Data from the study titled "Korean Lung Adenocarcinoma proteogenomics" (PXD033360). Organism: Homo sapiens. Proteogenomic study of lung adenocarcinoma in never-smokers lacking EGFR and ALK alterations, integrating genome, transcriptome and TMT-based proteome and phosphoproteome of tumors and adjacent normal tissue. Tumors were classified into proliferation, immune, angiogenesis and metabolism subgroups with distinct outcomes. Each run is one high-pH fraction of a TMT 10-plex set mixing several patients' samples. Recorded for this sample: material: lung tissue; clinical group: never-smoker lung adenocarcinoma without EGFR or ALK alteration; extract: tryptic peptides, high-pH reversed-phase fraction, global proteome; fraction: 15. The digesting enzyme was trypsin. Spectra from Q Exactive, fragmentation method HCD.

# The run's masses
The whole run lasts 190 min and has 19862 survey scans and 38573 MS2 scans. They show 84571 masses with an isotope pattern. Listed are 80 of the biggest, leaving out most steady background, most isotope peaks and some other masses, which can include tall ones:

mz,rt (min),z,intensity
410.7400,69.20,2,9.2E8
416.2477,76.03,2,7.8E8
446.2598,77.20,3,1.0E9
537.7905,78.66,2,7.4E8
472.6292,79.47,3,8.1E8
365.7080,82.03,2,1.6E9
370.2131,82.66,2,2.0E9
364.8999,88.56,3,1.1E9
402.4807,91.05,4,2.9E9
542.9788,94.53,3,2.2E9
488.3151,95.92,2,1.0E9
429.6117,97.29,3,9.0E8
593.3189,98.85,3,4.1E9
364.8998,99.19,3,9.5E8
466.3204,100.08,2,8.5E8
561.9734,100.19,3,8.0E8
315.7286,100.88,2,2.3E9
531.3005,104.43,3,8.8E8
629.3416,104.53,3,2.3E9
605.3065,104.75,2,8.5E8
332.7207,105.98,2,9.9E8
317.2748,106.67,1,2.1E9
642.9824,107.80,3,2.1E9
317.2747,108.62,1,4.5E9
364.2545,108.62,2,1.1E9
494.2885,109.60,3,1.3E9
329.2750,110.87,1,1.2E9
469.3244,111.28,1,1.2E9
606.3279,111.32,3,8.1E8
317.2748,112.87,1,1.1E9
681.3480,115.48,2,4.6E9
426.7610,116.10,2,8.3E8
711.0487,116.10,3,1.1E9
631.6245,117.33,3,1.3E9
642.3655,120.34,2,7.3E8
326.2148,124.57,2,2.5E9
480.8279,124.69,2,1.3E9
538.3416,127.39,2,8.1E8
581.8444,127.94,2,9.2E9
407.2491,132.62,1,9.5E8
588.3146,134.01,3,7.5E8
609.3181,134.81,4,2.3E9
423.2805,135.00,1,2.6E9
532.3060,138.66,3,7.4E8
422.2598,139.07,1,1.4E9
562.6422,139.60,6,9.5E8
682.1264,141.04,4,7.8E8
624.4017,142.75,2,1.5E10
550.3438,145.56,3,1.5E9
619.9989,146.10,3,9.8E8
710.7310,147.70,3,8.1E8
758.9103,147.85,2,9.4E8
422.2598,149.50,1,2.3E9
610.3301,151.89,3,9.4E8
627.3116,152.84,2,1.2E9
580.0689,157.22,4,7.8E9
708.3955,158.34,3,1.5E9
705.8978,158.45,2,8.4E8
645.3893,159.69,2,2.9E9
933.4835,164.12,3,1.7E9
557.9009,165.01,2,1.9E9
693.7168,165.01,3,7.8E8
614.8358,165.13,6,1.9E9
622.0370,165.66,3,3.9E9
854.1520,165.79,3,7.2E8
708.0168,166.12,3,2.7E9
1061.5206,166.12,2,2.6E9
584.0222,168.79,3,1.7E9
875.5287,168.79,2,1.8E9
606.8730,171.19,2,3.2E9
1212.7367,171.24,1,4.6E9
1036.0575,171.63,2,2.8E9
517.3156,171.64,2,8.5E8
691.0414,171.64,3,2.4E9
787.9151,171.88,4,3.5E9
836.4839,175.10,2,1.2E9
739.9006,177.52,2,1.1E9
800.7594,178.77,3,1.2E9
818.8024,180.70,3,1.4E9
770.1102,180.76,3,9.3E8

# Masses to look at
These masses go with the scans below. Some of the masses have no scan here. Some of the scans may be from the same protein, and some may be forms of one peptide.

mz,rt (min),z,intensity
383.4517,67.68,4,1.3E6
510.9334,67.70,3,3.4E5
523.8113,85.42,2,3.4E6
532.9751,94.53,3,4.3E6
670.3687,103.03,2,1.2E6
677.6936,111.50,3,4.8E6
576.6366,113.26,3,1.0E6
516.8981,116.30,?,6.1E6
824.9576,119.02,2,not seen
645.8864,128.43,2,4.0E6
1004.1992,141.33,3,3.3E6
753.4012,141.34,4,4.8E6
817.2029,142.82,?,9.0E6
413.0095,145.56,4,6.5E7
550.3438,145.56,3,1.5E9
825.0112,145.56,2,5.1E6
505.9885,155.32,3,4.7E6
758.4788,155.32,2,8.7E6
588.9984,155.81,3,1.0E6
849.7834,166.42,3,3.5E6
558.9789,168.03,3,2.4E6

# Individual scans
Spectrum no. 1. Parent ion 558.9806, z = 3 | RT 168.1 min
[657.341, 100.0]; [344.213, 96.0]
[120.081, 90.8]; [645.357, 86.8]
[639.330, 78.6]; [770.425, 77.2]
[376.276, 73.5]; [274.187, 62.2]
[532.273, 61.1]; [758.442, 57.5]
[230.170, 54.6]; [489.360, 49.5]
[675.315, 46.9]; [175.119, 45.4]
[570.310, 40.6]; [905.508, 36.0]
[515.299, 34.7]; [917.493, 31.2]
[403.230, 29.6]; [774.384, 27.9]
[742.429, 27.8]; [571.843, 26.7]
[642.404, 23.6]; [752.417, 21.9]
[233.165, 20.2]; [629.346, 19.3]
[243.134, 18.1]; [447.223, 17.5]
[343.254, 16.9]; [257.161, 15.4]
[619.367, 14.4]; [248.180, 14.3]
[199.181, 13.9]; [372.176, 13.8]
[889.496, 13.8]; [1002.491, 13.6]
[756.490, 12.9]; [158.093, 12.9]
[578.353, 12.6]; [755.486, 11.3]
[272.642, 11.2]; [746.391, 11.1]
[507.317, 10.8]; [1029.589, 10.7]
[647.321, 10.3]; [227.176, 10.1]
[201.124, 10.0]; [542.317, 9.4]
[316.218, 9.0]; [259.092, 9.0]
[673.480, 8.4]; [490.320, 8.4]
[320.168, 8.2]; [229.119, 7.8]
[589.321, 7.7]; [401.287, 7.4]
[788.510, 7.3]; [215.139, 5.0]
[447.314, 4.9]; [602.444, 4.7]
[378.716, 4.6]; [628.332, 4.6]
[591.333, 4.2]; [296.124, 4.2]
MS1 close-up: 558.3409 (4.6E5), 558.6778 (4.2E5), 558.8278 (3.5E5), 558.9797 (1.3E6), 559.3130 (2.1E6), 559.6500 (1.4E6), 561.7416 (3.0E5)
Fragment ions: 175.119: y1 +R | 274.187: y2 +V | 403.230: y3 +E | 532.273: y4 +E | 645.357: y5 +L | 758.442: y6 +L | 905.508: y7 +F | 344.213: b1 +[TMT6plex]-N | 570.310: b3 +PE | 657.341: b4 +S | 770.425: b5 +L | 917.493: b6 +F | 158.093: y1-NH3 | 257.161: y2-NH3 | 628.332: y5-NH3 | 639.330: b4-H2O | 752.417: b5-H2O | 316.218: a1 | 542.317: a3 | 629.346: a4 | 742.429: a5 | 889.496: a6 | 199.181: LL-CO internal | 201.124: SL internal | 215.139: LE-CO internal | 227.176: LL internal | 229.119: EV internal | 243.134: LE internal | 259.092: EE internal | 372.176: LEE internal | 120.081: imm. F | 230.170: intact tag
Best match: [TMT6plex]-NPESLFLLEEVR
Confidence: confident

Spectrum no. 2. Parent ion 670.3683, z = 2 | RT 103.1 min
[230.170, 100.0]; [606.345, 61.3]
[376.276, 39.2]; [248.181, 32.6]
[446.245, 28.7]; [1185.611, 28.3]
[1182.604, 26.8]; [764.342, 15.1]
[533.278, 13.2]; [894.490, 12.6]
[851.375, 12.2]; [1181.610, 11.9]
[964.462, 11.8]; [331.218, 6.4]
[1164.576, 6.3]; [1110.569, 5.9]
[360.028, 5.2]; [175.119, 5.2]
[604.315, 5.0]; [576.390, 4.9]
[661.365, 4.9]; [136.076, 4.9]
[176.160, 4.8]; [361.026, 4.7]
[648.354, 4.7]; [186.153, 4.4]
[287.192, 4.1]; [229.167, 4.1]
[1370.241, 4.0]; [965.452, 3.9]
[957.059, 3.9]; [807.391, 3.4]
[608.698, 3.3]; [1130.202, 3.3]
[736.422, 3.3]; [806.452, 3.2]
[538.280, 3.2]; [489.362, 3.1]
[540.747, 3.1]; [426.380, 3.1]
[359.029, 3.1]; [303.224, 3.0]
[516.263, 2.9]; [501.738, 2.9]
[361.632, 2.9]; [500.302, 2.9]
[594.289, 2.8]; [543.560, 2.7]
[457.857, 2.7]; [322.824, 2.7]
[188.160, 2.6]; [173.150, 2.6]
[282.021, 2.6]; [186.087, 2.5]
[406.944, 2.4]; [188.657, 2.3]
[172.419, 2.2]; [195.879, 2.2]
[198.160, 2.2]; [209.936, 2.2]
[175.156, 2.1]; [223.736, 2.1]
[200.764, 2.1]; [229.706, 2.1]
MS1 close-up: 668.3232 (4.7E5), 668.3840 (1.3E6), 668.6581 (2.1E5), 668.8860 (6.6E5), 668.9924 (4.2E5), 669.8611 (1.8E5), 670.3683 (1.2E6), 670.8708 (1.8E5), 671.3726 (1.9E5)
Fragment ions: 376.276: y1 +K[TMT6plex] | 489.362: y2 +L | 576.390: y3 +S | 736.422: y4 +C[Carbamidomethyl] | 894.490: y6 +SA | 331.218: b1 +[TMT6plex]-T | 446.245: b2 +D | 533.278: b3 +S | 604.315: b4 +A | 764.342: b5 +C[Carbamidomethyl] | 851.375: b6 +S | 964.462: b7 +L | 303.224: a1 | 661.365: p-H2O++ | 230.170: intact tag
Best match: [TMT6plex]-TDSAC[Carbamidomethyl]SLK[TMT6plex]
Confidence: confident

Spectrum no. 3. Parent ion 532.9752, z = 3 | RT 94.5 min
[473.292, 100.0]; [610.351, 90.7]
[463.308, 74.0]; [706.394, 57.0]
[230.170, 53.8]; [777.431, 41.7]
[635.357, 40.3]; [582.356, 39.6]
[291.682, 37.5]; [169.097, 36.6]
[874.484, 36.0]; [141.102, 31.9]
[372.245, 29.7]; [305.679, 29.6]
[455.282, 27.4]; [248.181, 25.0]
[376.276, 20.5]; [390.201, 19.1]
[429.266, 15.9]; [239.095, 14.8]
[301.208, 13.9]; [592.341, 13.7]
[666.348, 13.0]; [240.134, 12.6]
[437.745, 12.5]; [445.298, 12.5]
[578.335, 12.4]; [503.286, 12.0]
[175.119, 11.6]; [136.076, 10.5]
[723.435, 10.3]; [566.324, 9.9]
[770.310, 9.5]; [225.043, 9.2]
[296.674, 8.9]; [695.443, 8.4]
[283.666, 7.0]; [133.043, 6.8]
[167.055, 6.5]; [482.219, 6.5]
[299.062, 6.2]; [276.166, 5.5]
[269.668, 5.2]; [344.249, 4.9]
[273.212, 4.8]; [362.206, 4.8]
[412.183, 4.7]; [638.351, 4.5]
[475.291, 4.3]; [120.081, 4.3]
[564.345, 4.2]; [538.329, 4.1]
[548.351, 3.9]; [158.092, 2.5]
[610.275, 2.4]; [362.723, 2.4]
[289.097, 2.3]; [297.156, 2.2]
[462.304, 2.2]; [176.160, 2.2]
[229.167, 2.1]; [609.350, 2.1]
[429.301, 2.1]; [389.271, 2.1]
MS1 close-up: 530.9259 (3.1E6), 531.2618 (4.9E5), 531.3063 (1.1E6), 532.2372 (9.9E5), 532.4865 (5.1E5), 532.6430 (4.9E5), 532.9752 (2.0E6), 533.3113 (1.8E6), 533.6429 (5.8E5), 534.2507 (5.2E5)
Fragment ions: 376.276: y1 +K[TMT6plex] | 463.308: y2 +S | 578.335: y3 +D | 635.357: y4 +G | 706.394: y5 +A | 777.431: y6 +A | 874.484: y7 +P | 437.745: y7++ | 301.208: b1 +[TMT6plex]-A | 372.245: b2 +A | 473.292: b3 +T | 610.351: b4 +H | 305.679: b4++ | 723.435: b5 +I | 455.282: b3-H2O | 592.341: b4-H2O | 296.674: b4-H2O++ | 273.212: a1 | 344.249: a2 | 445.298: a3 | 582.356: a4 | 695.443: a5 | 141.102: PA-CO internal | 169.097: PA internal | 240.134: PAA internal | 297.156: PAAG internal | 412.183: PAAGD internal | 230.170: intact tag
Best match: [TMT6plex]-AATHIPAAGDSK[TMT6plex]
Confidence: confident
Looks chimeric with: [TMT6plex]-C[Carbamidomethyl]LYHTEGEHC[Carbamidomethyl]QFC[Carbamidomethyl]R (4+, m/z 532.23): 175.119: y1 | 482.219: y3 | 503.286: b2 | 610.275: y4 | 666.348: b3 | 770.310: y5

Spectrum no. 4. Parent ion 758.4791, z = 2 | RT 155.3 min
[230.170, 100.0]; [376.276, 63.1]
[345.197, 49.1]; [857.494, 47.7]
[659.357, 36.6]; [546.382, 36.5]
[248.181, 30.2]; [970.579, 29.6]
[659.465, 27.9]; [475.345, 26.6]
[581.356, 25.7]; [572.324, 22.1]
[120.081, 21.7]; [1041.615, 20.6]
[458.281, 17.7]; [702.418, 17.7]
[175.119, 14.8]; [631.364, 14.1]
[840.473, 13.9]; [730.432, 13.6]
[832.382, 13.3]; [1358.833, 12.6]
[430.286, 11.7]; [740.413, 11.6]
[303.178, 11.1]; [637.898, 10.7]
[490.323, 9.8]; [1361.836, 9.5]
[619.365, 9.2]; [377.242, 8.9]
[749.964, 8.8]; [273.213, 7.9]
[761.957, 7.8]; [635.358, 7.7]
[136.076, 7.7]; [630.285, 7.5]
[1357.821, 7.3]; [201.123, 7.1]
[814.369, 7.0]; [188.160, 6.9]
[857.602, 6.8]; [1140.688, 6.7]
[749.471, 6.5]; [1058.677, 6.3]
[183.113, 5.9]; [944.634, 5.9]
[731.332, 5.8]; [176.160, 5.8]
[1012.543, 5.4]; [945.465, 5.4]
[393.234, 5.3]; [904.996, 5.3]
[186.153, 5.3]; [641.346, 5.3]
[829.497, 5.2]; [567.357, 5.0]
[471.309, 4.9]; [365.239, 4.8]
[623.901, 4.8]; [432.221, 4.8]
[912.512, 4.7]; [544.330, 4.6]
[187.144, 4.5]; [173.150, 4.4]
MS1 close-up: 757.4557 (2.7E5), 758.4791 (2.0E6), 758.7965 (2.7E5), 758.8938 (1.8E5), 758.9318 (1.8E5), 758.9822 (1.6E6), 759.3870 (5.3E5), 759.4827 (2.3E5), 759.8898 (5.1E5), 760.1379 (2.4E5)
Fragment ions: 376.276: y1 +K[TMT6plex] | 475.345: y2 +V | 546.382: y3 +A | 659.465: y4 +I | 857.602: y6 +VV | 944.634: y7 +S | 1058.677: y8 +N | 345.197: b1 +[TMT6plex]-D | 458.281: b2 +L | 572.324: b3 +N | 659.357: b4 +S | 857.494: b6 +VV | 970.579: b7 +I | 1041.615: b8 +A | 1140.688: b9 +V | 641.346: b4-H2O | 740.413: b5-H2O | 840.473: b6-NH3 | 430.286: a2 | 544.330: a3 | 631.364: a4 | 829.497: a6 | 749.471: p-H2O++ | 749.964: p-NH3++ | 230.170: intact tag
Best match: [TMT6plex]-DLNSVVIAVK[TMT6plex]
Confidence: confident

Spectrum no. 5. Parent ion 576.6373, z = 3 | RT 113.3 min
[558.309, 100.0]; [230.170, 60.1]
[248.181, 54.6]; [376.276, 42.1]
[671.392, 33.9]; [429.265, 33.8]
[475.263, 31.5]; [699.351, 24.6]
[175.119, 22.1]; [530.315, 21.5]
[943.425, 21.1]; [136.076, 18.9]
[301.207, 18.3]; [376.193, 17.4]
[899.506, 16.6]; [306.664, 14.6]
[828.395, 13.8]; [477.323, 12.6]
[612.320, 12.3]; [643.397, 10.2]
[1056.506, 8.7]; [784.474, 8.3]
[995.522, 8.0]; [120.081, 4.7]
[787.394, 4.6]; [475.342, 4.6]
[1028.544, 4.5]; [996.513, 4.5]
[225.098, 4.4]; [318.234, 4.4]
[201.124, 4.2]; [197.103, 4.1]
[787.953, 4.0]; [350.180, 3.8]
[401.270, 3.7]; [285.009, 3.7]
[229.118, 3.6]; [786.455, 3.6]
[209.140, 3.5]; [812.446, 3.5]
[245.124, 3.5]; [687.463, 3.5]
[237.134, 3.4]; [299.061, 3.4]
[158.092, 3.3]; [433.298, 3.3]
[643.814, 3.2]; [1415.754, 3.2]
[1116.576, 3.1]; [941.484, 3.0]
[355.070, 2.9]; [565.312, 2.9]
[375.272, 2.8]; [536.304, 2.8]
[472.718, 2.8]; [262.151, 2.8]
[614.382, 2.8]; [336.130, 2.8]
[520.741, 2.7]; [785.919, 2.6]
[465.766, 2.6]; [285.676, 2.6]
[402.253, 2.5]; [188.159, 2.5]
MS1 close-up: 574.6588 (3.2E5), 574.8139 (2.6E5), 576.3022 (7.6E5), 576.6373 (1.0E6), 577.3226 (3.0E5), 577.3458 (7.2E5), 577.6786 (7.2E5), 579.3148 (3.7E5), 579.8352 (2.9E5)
Fragment ions: 175.119: y1 +R | 262.151: y2 +S | 376.193: y3 +N | 475.263: y4 +V | 612.320: y5 +H | 306.664: y5++ | 699.351: y6 +S | 350.180: y6++ | 828.395: y7 +E | 943.425: y8 +D | 1056.506: y9 +L | 301.207: b1 +[TMT6plex]-A | 429.265: b2 +Q | 558.309: b3 +E | 671.392: b4 +I | 784.474: b5 +L | 899.506: b6 +D | 1028.544: b7 +E | 158.092: y1-NH3 | 245.124: y2-NH3 | 401.270: a2 | 530.315: a3 | 643.397: a4 | 197.103: SH-CO internal | 201.124: LD-CO internal | 209.140: HV-CO internal | 225.098: SH internal | 229.118: LD internal | 237.134: HV internal | 230.170: intact tag
Best match: [TMT6plex]-AQEILDESHVNSR isolated at M+1
Confidence: confident

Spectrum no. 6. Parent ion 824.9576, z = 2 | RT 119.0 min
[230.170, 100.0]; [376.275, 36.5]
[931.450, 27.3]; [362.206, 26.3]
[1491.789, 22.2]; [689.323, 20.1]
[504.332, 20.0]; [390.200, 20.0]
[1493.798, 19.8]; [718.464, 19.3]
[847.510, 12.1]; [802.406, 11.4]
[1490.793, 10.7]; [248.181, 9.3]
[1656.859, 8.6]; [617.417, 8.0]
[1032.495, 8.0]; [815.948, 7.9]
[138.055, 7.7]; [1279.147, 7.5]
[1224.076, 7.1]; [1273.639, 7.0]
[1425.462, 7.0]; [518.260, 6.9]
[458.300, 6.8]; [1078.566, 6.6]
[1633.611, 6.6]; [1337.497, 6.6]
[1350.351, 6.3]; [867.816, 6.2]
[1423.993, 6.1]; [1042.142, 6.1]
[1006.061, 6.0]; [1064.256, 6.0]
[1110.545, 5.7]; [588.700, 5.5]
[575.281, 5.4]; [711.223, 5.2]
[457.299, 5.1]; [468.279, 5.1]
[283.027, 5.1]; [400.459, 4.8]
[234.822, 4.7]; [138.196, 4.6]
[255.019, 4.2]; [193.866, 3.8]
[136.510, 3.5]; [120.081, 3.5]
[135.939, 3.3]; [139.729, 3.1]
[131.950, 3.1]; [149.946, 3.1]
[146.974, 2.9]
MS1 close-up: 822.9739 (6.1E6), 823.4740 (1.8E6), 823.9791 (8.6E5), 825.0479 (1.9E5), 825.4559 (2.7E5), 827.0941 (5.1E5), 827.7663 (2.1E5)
Fragment ions: 376.275: y1 +K[TMT6plex] | 504.332: y2 +Q | 617.417: y3 +L | 718.464: y4 +T | 847.510: y5 +E | 390.200: b1 +[TMT6plex]-C[Carbamidomethyl] | 518.260: b2 +Q | 575.281: b3 +G | 689.323: b4 +N | 802.406: b5 +L | 931.450: b6 +E | 1032.495: b7 +T | 1273.639: b9 +LQ | 362.206: a1 | 815.948: p-H2O++ | 230.170: intact tag
Best match: [TMT6plex]-C[Carbamidomethyl]QGNLETLQK[TMT6plex]
Confidence: confident

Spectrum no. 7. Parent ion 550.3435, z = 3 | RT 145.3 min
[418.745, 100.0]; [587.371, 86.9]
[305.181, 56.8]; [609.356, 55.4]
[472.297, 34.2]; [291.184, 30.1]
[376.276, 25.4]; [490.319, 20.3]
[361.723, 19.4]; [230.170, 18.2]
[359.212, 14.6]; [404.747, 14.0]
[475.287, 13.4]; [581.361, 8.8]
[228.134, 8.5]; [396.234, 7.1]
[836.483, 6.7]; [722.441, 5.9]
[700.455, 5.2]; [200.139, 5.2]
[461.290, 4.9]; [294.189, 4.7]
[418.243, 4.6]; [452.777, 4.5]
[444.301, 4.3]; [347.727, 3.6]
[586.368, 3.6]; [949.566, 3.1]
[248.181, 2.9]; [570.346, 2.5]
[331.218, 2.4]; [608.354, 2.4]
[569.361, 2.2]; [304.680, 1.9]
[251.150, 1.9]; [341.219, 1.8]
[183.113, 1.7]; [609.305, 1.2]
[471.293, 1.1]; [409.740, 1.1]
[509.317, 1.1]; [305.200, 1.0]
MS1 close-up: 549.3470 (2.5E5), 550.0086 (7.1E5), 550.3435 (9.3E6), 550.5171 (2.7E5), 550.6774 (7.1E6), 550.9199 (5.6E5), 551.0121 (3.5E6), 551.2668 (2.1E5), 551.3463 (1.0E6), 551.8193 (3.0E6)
Fragment ions: 376.276: y1 +K[TMT6plex] | 490.319: y2 +N | 587.371: y3 +P | 294.189: y3++ | 700.455: y4 +I | 359.212: b1 +[TMT6plex]-E | 472.297: b2 +L | 609.356: b3 +H | 305.181: b3++ | 722.441: b4 +I | 361.723: b4++ | 836.483: b5 +N | 418.745: b5++ | 949.566: b6 +L | 475.287: b6++ | 569.361: y3-H2O | 570.346: y3-NH3 | 409.740: b5-H2O++ | 331.218: a1 | 444.301: a2 | 581.361: a3 | 200.139: IN-CO internal | 228.134: IN internal | 251.150: LH internal | 341.219: INL internal | 230.170: intact tag
Best match: [TMT6plex]-ELHINLIPNK[TMT6plex]
Confidence: confident

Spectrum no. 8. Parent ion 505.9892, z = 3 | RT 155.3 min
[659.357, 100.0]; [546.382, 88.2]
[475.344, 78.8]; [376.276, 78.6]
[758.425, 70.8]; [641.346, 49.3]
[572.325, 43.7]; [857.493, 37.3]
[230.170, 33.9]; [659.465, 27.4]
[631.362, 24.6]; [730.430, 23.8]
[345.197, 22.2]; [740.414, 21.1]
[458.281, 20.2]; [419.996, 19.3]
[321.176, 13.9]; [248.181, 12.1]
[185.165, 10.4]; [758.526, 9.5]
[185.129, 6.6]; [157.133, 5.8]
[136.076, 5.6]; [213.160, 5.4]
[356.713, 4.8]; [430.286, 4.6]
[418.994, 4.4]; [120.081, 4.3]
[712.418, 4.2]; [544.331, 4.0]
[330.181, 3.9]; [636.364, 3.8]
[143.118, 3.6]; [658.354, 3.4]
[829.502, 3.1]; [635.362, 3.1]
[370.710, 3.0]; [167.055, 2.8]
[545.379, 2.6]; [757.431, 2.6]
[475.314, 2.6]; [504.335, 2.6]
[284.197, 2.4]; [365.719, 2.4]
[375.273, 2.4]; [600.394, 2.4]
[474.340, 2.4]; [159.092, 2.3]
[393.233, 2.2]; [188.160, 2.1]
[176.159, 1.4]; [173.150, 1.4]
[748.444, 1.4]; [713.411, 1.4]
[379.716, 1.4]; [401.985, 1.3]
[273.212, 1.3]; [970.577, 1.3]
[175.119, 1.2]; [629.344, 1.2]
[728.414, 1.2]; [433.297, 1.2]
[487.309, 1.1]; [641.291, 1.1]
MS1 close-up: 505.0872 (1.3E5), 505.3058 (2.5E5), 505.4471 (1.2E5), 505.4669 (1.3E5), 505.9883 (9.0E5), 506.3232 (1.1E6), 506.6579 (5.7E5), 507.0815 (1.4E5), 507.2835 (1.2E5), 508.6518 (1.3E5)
The same neutral mass as scan 4, in a different charge state and at about the same time. Recurring here: that scan's b3, b4, b6, b7, y1, y2, y3 and y4.
Fragment ions: 376.276: y1 +K[TMT6plex] | 475.344: y2 +V | 546.382: y3 +A | 659.465: y4 +I | 345.197: b1 +[TMT6plex]-D | 458.281: b2 +L | 572.325: b3 +N | 659.357: b4 +S | 758.425: b5 +V | 857.493: b6 +V | 970.577: b7 +I | 641.346: b4-H2O | 740.414: b5-H2O | 430.286: a2 | 544.331: a3 | 631.362: a4 | 730.430: a5 | 829.502: a6 | 157.133: IA-CO internal | 185.129: IA internal | 185.165: VI-CO internal | 213.160: VI internal | 284.197: VIA internal | 230.170: intact tag
Best match: [TMT6plex]-DLNSVVIAVK[TMT6plex]
Confidence: confident

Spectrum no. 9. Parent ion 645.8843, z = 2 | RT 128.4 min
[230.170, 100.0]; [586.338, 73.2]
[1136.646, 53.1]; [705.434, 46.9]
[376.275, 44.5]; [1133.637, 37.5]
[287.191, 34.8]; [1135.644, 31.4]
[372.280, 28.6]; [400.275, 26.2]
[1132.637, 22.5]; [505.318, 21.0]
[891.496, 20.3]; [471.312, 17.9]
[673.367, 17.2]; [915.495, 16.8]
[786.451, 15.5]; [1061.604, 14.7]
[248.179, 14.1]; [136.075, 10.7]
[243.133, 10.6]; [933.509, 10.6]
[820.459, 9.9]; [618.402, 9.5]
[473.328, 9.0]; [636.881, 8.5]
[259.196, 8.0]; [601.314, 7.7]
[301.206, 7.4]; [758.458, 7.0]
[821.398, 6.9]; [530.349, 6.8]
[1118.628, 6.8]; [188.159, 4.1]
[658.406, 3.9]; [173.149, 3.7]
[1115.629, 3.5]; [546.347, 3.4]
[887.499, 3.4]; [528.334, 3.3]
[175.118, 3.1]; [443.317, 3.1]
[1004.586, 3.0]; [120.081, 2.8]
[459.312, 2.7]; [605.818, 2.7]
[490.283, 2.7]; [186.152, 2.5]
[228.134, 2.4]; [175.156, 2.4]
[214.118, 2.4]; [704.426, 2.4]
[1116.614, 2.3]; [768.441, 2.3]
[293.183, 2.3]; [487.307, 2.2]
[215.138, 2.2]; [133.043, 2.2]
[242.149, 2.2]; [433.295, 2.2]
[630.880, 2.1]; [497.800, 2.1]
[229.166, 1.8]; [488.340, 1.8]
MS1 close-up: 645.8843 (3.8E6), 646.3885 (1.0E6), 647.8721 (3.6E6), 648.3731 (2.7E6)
Fragment ions: 376.275: y1 +K[TMT6plex] | 505.318: y2 +E | 618.402: y3 +L | 705.434: y4 +S | 820.459: y5 +D | 891.496: y6 +A | 1004.586: y7 +I | 287.191: b1 +[TMT6plex]-G | 400.275: b2 +I | 471.312: b3 +A | 586.338: b4 +D | 673.367: b5 +S | 786.451: b6 +L | 915.495: b7 +E | 487.307: y2-H2O | 768.441: b6-H2O | 259.196: a1 | 372.280: a2 | 443.317: a3 | 758.458: a6 | 887.499: a7 | 636.881: p-H2O++ | 215.138: LE-CO internal | 243.133: LE internal | 230.170: intact tag
Best match: [TMT6plex]-GIADSLEK[TMT6plex]
Confidence: confident

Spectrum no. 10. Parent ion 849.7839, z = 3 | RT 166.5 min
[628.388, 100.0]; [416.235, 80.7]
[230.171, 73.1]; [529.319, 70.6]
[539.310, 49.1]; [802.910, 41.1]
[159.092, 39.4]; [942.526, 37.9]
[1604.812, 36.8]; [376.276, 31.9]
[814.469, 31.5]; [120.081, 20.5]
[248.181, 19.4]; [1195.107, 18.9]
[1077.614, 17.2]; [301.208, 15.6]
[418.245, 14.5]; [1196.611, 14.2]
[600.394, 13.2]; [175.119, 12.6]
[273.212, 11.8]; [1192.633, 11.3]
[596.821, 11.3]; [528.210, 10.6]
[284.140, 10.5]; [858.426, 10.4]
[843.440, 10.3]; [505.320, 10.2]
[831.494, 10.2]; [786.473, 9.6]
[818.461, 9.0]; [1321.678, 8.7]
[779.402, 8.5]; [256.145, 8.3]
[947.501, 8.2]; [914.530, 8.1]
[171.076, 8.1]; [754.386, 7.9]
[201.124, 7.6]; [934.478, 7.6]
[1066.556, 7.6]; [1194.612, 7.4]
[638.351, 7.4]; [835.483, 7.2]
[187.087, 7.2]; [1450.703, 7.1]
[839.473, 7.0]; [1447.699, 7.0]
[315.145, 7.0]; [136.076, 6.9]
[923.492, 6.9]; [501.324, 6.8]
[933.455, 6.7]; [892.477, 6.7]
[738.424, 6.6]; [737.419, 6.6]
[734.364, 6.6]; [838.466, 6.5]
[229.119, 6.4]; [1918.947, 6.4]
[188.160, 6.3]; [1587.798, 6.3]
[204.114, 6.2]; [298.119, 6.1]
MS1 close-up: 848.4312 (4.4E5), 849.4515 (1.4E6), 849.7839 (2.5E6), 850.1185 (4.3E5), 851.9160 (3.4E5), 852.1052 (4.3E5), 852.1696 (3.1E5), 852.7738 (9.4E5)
Fragment ions: 376.276: y1 +K[TMT6plex] | 505.320: y2 +E | 835.483: y5 +SSR | 418.245: y5++ | 1077.614: y7 +LE | 539.310: y7++ | 1192.633: y8 +D | 596.821: y8++ | 1321.678: y9 +E | 754.386: y10++ +W | 1604.812: y11 +P | 802.910: y11++ | 1918.947: y13 +WQ | 301.208: b1 +[TMT6plex]-A | 416.235: b2 +D | 529.319: b3 +L | 628.388: b4 +V | 814.469: b5 +W | 942.526: b6 +Q | 818.461: y5-NH3 | 947.501: y6-NH3 | 1587.798: y11-NH3 | 858.426: y12-NH3++ | 273.212: a1 | 501.324: a3 | 600.394: a4 | 786.473: a5 | 914.530: a6 | 843.440: p-H2O+++ | 201.124: DL-CO internal | 229.119: DL internal | 256.145: PW-CO internal | 284.140: PW internal | 315.145: WQ internal | 528.210: PWED internal | 159.092: imm. W | 230.171: intact tag
Best match: [TMT6plex]-ADLVWQPWEDLESSREK[TMT6plex] isolated at M+1
Confidence: confident

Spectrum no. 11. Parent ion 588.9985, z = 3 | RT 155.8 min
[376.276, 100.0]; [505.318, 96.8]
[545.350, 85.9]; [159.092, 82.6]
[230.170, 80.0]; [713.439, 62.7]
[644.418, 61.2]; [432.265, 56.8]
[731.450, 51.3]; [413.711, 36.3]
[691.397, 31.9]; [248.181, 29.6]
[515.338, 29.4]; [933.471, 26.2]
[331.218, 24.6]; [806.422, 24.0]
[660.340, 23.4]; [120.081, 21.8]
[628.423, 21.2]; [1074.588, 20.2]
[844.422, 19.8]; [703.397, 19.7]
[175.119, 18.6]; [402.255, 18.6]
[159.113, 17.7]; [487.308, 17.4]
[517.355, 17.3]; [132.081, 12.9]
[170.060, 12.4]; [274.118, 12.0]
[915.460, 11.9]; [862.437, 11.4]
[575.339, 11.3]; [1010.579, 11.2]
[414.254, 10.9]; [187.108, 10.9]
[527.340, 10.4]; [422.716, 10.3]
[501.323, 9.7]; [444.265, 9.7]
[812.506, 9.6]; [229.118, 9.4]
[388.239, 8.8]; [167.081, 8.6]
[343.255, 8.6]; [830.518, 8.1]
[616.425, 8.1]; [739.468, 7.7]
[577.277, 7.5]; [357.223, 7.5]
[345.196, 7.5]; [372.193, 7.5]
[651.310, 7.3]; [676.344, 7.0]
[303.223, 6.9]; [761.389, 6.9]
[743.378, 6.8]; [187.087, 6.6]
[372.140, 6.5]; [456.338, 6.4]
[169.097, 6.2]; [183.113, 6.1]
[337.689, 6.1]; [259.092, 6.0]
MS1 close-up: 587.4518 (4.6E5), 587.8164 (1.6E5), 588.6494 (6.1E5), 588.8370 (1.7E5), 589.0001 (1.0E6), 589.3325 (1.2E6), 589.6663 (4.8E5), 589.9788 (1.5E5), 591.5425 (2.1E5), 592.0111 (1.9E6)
Fragment ions: 376.276: y1 +K[TMT6plex] | 505.318: y2 +E | 691.397: y3 +W | 806.422: y4 +D | 331.218: b1 +[TMT6plex]-T | 432.265: b2 +T | 545.350: b3 +I | 644.418: b4 +V | 731.450: b5 +S | 830.518: b6 +V | 1074.588: b8 +ED | 487.308: y2-H2O | 337.689: y3-NH3++ | 414.254: b2-H2O | 527.340: b3-H2O | 713.439: b5-H2O | 812.506: b6-H2O | 303.223: a1 | 517.355: a3 | 616.425: a4 | 159.113: VS-CO internal | 169.097: VS-H2O internal | 187.108: VS internal | 229.118: VE internal | 159.092: imm. W | 230.170: intact tag
Best match: [TMT6plex]-TTIVSVEDWEK[TMT6plex]
Confidence: confident

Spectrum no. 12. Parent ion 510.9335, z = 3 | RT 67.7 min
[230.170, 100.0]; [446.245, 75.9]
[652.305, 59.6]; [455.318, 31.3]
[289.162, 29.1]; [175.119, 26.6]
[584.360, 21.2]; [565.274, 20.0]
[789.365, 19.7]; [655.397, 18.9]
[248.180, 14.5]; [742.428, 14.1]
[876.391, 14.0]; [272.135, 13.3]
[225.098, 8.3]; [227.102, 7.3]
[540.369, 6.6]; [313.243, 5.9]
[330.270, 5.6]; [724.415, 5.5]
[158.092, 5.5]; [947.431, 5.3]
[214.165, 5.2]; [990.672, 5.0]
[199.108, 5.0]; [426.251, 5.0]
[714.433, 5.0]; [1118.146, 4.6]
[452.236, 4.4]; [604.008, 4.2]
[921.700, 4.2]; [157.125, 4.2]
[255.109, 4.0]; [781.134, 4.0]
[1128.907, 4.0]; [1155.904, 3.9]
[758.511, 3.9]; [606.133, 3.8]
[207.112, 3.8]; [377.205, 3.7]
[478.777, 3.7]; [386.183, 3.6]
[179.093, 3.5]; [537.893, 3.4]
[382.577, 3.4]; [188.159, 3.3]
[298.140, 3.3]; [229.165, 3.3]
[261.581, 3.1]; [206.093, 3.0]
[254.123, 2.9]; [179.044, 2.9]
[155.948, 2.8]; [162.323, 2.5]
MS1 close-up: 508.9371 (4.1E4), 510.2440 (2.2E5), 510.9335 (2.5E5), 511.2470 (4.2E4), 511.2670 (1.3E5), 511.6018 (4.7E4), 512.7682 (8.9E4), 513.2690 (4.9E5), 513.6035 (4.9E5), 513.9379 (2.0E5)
Fragment ions: 175.119: y1 +R | 289.162: y2 +N | 565.274: y4 +FE | 652.305: y5 +S | 789.365: y6 +H | 876.391: y7 +S | 947.431: y8 +A | 455.318: b2 +K[TMT6plex]P | 584.360: b3 +E | 655.397: b4 +A | 742.428: b5 +S | 158.092: y1-NH3 | 272.135: y2-NH3 | 386.183: y6-H2O++ | 724.415: b5-H2O | 330.270: a1 | 714.433: a5 | 199.108: PE-CO internal | 225.098: SH internal | 227.102: PE internal | 298.140: PEA internal | 230.170: intact tag
Best match: K[TMT6plex]PEASHSFENR
Confidence: probable

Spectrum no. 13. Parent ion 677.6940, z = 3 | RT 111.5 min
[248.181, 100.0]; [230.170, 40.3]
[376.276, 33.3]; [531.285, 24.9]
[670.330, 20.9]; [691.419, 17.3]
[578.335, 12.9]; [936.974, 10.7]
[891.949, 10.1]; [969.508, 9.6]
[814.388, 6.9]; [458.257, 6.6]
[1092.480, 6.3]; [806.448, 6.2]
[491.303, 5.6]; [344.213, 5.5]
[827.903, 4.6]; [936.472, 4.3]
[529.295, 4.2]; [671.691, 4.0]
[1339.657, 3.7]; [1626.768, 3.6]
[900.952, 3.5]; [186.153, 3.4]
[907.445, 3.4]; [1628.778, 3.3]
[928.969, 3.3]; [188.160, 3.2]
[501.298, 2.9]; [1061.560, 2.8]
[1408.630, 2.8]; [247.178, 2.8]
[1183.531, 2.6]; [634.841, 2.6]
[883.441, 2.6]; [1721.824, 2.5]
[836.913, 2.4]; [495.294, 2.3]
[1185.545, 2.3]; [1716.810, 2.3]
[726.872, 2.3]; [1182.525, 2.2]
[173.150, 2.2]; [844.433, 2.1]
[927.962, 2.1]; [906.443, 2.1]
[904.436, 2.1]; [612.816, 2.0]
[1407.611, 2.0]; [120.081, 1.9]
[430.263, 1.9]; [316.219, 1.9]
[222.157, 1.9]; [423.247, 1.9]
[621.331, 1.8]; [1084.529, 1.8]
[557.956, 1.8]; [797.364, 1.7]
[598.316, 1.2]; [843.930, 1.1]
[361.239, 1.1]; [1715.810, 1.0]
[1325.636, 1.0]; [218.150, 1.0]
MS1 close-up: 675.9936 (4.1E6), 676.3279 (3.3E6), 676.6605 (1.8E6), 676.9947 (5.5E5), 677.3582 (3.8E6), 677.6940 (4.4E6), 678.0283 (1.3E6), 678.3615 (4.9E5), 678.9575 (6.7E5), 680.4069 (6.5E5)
Fragment ions: none made
Best match: unidentified

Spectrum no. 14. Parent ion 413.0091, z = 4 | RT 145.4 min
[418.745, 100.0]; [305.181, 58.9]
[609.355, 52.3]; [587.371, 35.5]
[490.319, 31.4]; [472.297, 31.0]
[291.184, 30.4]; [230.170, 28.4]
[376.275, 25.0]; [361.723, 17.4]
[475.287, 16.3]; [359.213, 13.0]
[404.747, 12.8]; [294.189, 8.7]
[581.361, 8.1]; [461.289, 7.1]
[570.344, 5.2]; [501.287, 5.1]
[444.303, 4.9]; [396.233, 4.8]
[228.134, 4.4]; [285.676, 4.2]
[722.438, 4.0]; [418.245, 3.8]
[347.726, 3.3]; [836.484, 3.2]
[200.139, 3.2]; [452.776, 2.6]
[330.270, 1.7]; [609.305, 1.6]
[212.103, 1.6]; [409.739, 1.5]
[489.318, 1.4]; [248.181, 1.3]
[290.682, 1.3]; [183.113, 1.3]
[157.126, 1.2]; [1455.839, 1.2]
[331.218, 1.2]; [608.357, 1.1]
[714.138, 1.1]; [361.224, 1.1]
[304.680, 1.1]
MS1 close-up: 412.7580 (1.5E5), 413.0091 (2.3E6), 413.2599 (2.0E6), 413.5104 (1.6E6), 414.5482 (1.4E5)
Same neutral mass as scan 7, at another charge and at about the same time. The peaks in common include that scan's b4++, b5, b5++, b6++, y1, y2, y3 and y3++.
Fragment ions: 376.275: y1 +K[TMT6plex] | 490.319: y2 +N | 587.371: y3 +P | 294.189: y3++ | 359.213: b1 +[TMT6plex]-E | 472.297: b2 +L | 609.355: b3 +H | 305.181: b3++ | 722.438: b4 +I | 361.723: b4++ | 836.484: b5 +N | 418.745: b5++ | 475.287: b6++ +L | 570.344: y3-NH3 | 285.676: y3-NH3++ | 409.739: b5-H2O++ | 331.218: a1 | 444.303: a2 | 581.361: a3 | 200.139: IN-CO internal | 212.103: PN internal | 228.134: IN internal | 230.170: intact tag
Best match: [TMT6plex]-ELHINLIPNK[TMT6plex]
Confidence: confident

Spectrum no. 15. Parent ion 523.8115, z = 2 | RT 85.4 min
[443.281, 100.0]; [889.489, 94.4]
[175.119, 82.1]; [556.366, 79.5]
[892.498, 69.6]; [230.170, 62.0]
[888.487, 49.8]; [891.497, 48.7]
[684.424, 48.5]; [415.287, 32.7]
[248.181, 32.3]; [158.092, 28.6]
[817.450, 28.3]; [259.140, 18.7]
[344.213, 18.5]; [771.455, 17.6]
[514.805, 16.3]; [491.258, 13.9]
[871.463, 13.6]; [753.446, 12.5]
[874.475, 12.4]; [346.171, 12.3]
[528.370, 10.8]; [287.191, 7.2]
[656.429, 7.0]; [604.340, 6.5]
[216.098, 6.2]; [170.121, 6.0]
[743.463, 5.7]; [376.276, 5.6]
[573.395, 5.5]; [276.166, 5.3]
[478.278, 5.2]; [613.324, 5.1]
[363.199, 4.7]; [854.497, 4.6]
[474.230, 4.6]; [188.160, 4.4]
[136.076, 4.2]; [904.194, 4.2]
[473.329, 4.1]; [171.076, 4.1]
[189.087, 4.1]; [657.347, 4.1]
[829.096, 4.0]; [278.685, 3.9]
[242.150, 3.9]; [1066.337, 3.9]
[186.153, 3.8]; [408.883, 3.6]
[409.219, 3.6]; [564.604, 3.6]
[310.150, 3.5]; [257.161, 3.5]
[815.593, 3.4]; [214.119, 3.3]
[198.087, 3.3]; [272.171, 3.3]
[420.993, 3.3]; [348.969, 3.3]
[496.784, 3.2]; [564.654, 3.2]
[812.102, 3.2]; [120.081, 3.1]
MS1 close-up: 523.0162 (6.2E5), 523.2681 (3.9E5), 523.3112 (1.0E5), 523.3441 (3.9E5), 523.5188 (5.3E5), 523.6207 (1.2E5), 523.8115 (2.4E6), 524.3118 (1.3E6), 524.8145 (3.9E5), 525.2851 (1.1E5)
Fragment ions: 175.119: y1 +R | 276.166: y2 +T | 363.199: y3 +S | 491.258: y4 +Q | 604.340: y5 +I | 287.191: b1 +[TMT6plex]-G | 344.213: b2 +G | 443.281: b3 +V | 556.366: b4 +I | 684.424: b5 +Q | 771.455: b6 +S | 158.092: y1-NH3 | 259.140: y2-NH3 | 346.171: y3-NH3 | 474.230: y4-NH3 | 753.446: b6-H2O | 854.497: b7-H2O | 415.287: a3 | 528.370: a4 | 656.429: a5 | 743.463: a6 | 514.805: p-H2O++ | 171.076: ST-H2O internal | 189.087: ST internal | 198.087: QS-H2O internal | 216.098: QS internal | 242.150: IQ internal | 230.170: intact tag
Best match: [TMT6plex]-GGVIQSTR
Confidence: confident

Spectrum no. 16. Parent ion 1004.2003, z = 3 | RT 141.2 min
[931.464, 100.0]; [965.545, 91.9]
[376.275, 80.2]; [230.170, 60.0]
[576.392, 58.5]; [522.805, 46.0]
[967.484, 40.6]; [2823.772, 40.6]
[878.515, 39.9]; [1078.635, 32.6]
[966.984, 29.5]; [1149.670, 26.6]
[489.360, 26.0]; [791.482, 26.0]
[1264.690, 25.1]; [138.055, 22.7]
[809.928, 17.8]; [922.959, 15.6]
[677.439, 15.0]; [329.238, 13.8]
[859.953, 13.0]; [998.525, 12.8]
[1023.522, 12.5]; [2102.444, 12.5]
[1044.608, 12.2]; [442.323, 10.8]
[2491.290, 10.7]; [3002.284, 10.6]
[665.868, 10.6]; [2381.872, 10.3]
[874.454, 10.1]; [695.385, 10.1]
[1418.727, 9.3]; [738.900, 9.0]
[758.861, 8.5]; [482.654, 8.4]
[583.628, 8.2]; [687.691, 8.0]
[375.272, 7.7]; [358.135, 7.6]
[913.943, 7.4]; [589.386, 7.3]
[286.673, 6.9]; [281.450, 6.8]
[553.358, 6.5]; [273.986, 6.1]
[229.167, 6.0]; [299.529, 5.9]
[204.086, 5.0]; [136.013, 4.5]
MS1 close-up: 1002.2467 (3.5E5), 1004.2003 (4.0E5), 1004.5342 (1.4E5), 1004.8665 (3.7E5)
Fragment ions: 376.275: y1 +K[TMT6plex] | 489.360: y2 +L | 576.392: y3 +S | 677.439: y4 +T | 791.482: y5 +N | 878.515: y6 +S | 965.545: y7 +S | 1078.635: y8 +L | 1149.670: y9 +A | 1264.690: y10 +D | 329.238: b1 +[TMT6plex]-V | 442.323: b2 +L | 589.386: b3 +F | 1044.608: b7 | 522.805: b7++ | 665.868: b10++ +TAN | 809.928: b13++ +SSN | 931.464: b15++ +QD | 966.984: b16++ +A | 1023.522: b17++ +L | 922.959: b15-NH3++ | 998.525: p-NH3+++ | 358.135: NQD internal | 230.170: intact tag | 967.484: b16++ M+1
Best match: [TMT6plex]-VLFRPSDTANSSNQDALSSNTSLK[TMT6plex]
Confidence: confident

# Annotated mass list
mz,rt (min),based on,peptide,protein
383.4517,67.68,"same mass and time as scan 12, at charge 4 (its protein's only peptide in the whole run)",K[TMT6plex]PEASHSFENR,NDUFV3 (rests on one peptide)
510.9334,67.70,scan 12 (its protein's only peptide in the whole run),K[TMT6plex]PEASHSFENR,NDUFV3 (rests on one peptide)
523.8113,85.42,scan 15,[TMT6plex]-GGVIQSTR,MIDEAS
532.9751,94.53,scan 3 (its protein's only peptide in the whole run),[TMT6plex]-AATHIPAAGDSK[TMT6plex],EPB41L5 (rests on one peptide)
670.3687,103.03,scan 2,[TMT6plex]-TDSAC[Carbamidomethyl]SLK[TMT6plex],SYNE1
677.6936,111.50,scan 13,unassigned,-
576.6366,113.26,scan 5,[TMT6plex]-AQEILDESHVNSR isolated at M+1,SYNE1
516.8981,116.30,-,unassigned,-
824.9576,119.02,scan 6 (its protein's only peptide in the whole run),[TMT6plex]-C[Carbamidomethyl]QGNLETLQK[TMT6plex],ERCC2 (rests on one peptide)
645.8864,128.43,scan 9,[TMT6plex]-GIADSLEK[TMT6plex],SYNE1
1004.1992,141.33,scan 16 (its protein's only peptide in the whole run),[TMT6plex]-VLFRPSDTANSSNQDALSSNTSLK[TMT6plex],MMGT1 (rests on one peptide)
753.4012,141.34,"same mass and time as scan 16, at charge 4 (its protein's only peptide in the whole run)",[TMT6plex]-VLFRPSDTANSSNQDALSSNTSLK[TMT6plex],MMGT1 (rests on one peptide)
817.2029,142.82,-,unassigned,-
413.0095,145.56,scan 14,[TMT6plex]-ELHINLIPNK[TMT6plex],HSP90AA1 (or a close relative)
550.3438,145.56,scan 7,[TMT6plex]-ELHINLIPNK[TMT6plex],HSP90AA1 (or a close relative)
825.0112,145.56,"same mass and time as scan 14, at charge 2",[TMT6plex]-ELHINLIPNK[TMT6plex],HSP90AA1 (or a close relative)
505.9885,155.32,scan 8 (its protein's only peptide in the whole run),[TMT6plex]-DLNSVVIAVK[TMT6plex],PACS1 (rests on one peptide)
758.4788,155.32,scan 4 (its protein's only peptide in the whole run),[TMT6plex]-DLNSVVIAVK[TMT6plex],PACS1 (rests on one peptide)
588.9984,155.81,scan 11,[TMT6plex]-TTIVSVEDWEK[TMT6plex],RNF123
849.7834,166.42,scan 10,[TMT6plex]-ADLVWQPWEDLESSREK[TMT6plex] isolated at M+1,MIDEAS
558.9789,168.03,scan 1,[TMT6plex]-NPESLFLLEEVR,MYO1F

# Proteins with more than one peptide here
- Scans 2, 5 and 9: 3 peptides of Nesprin-1 (SYNE1, Q8NF91). These scans cover residues 3662-3674, 7681-7688 and 8072-8079 of its 8797 residues.
- Scans 10 and 15: 2 peptides of Mitotic deacetylase-associated SANT domain protein (MIDEAS, Q6PJG2). These scans cover residues 448-455 and 749-765 of its 1045 residues.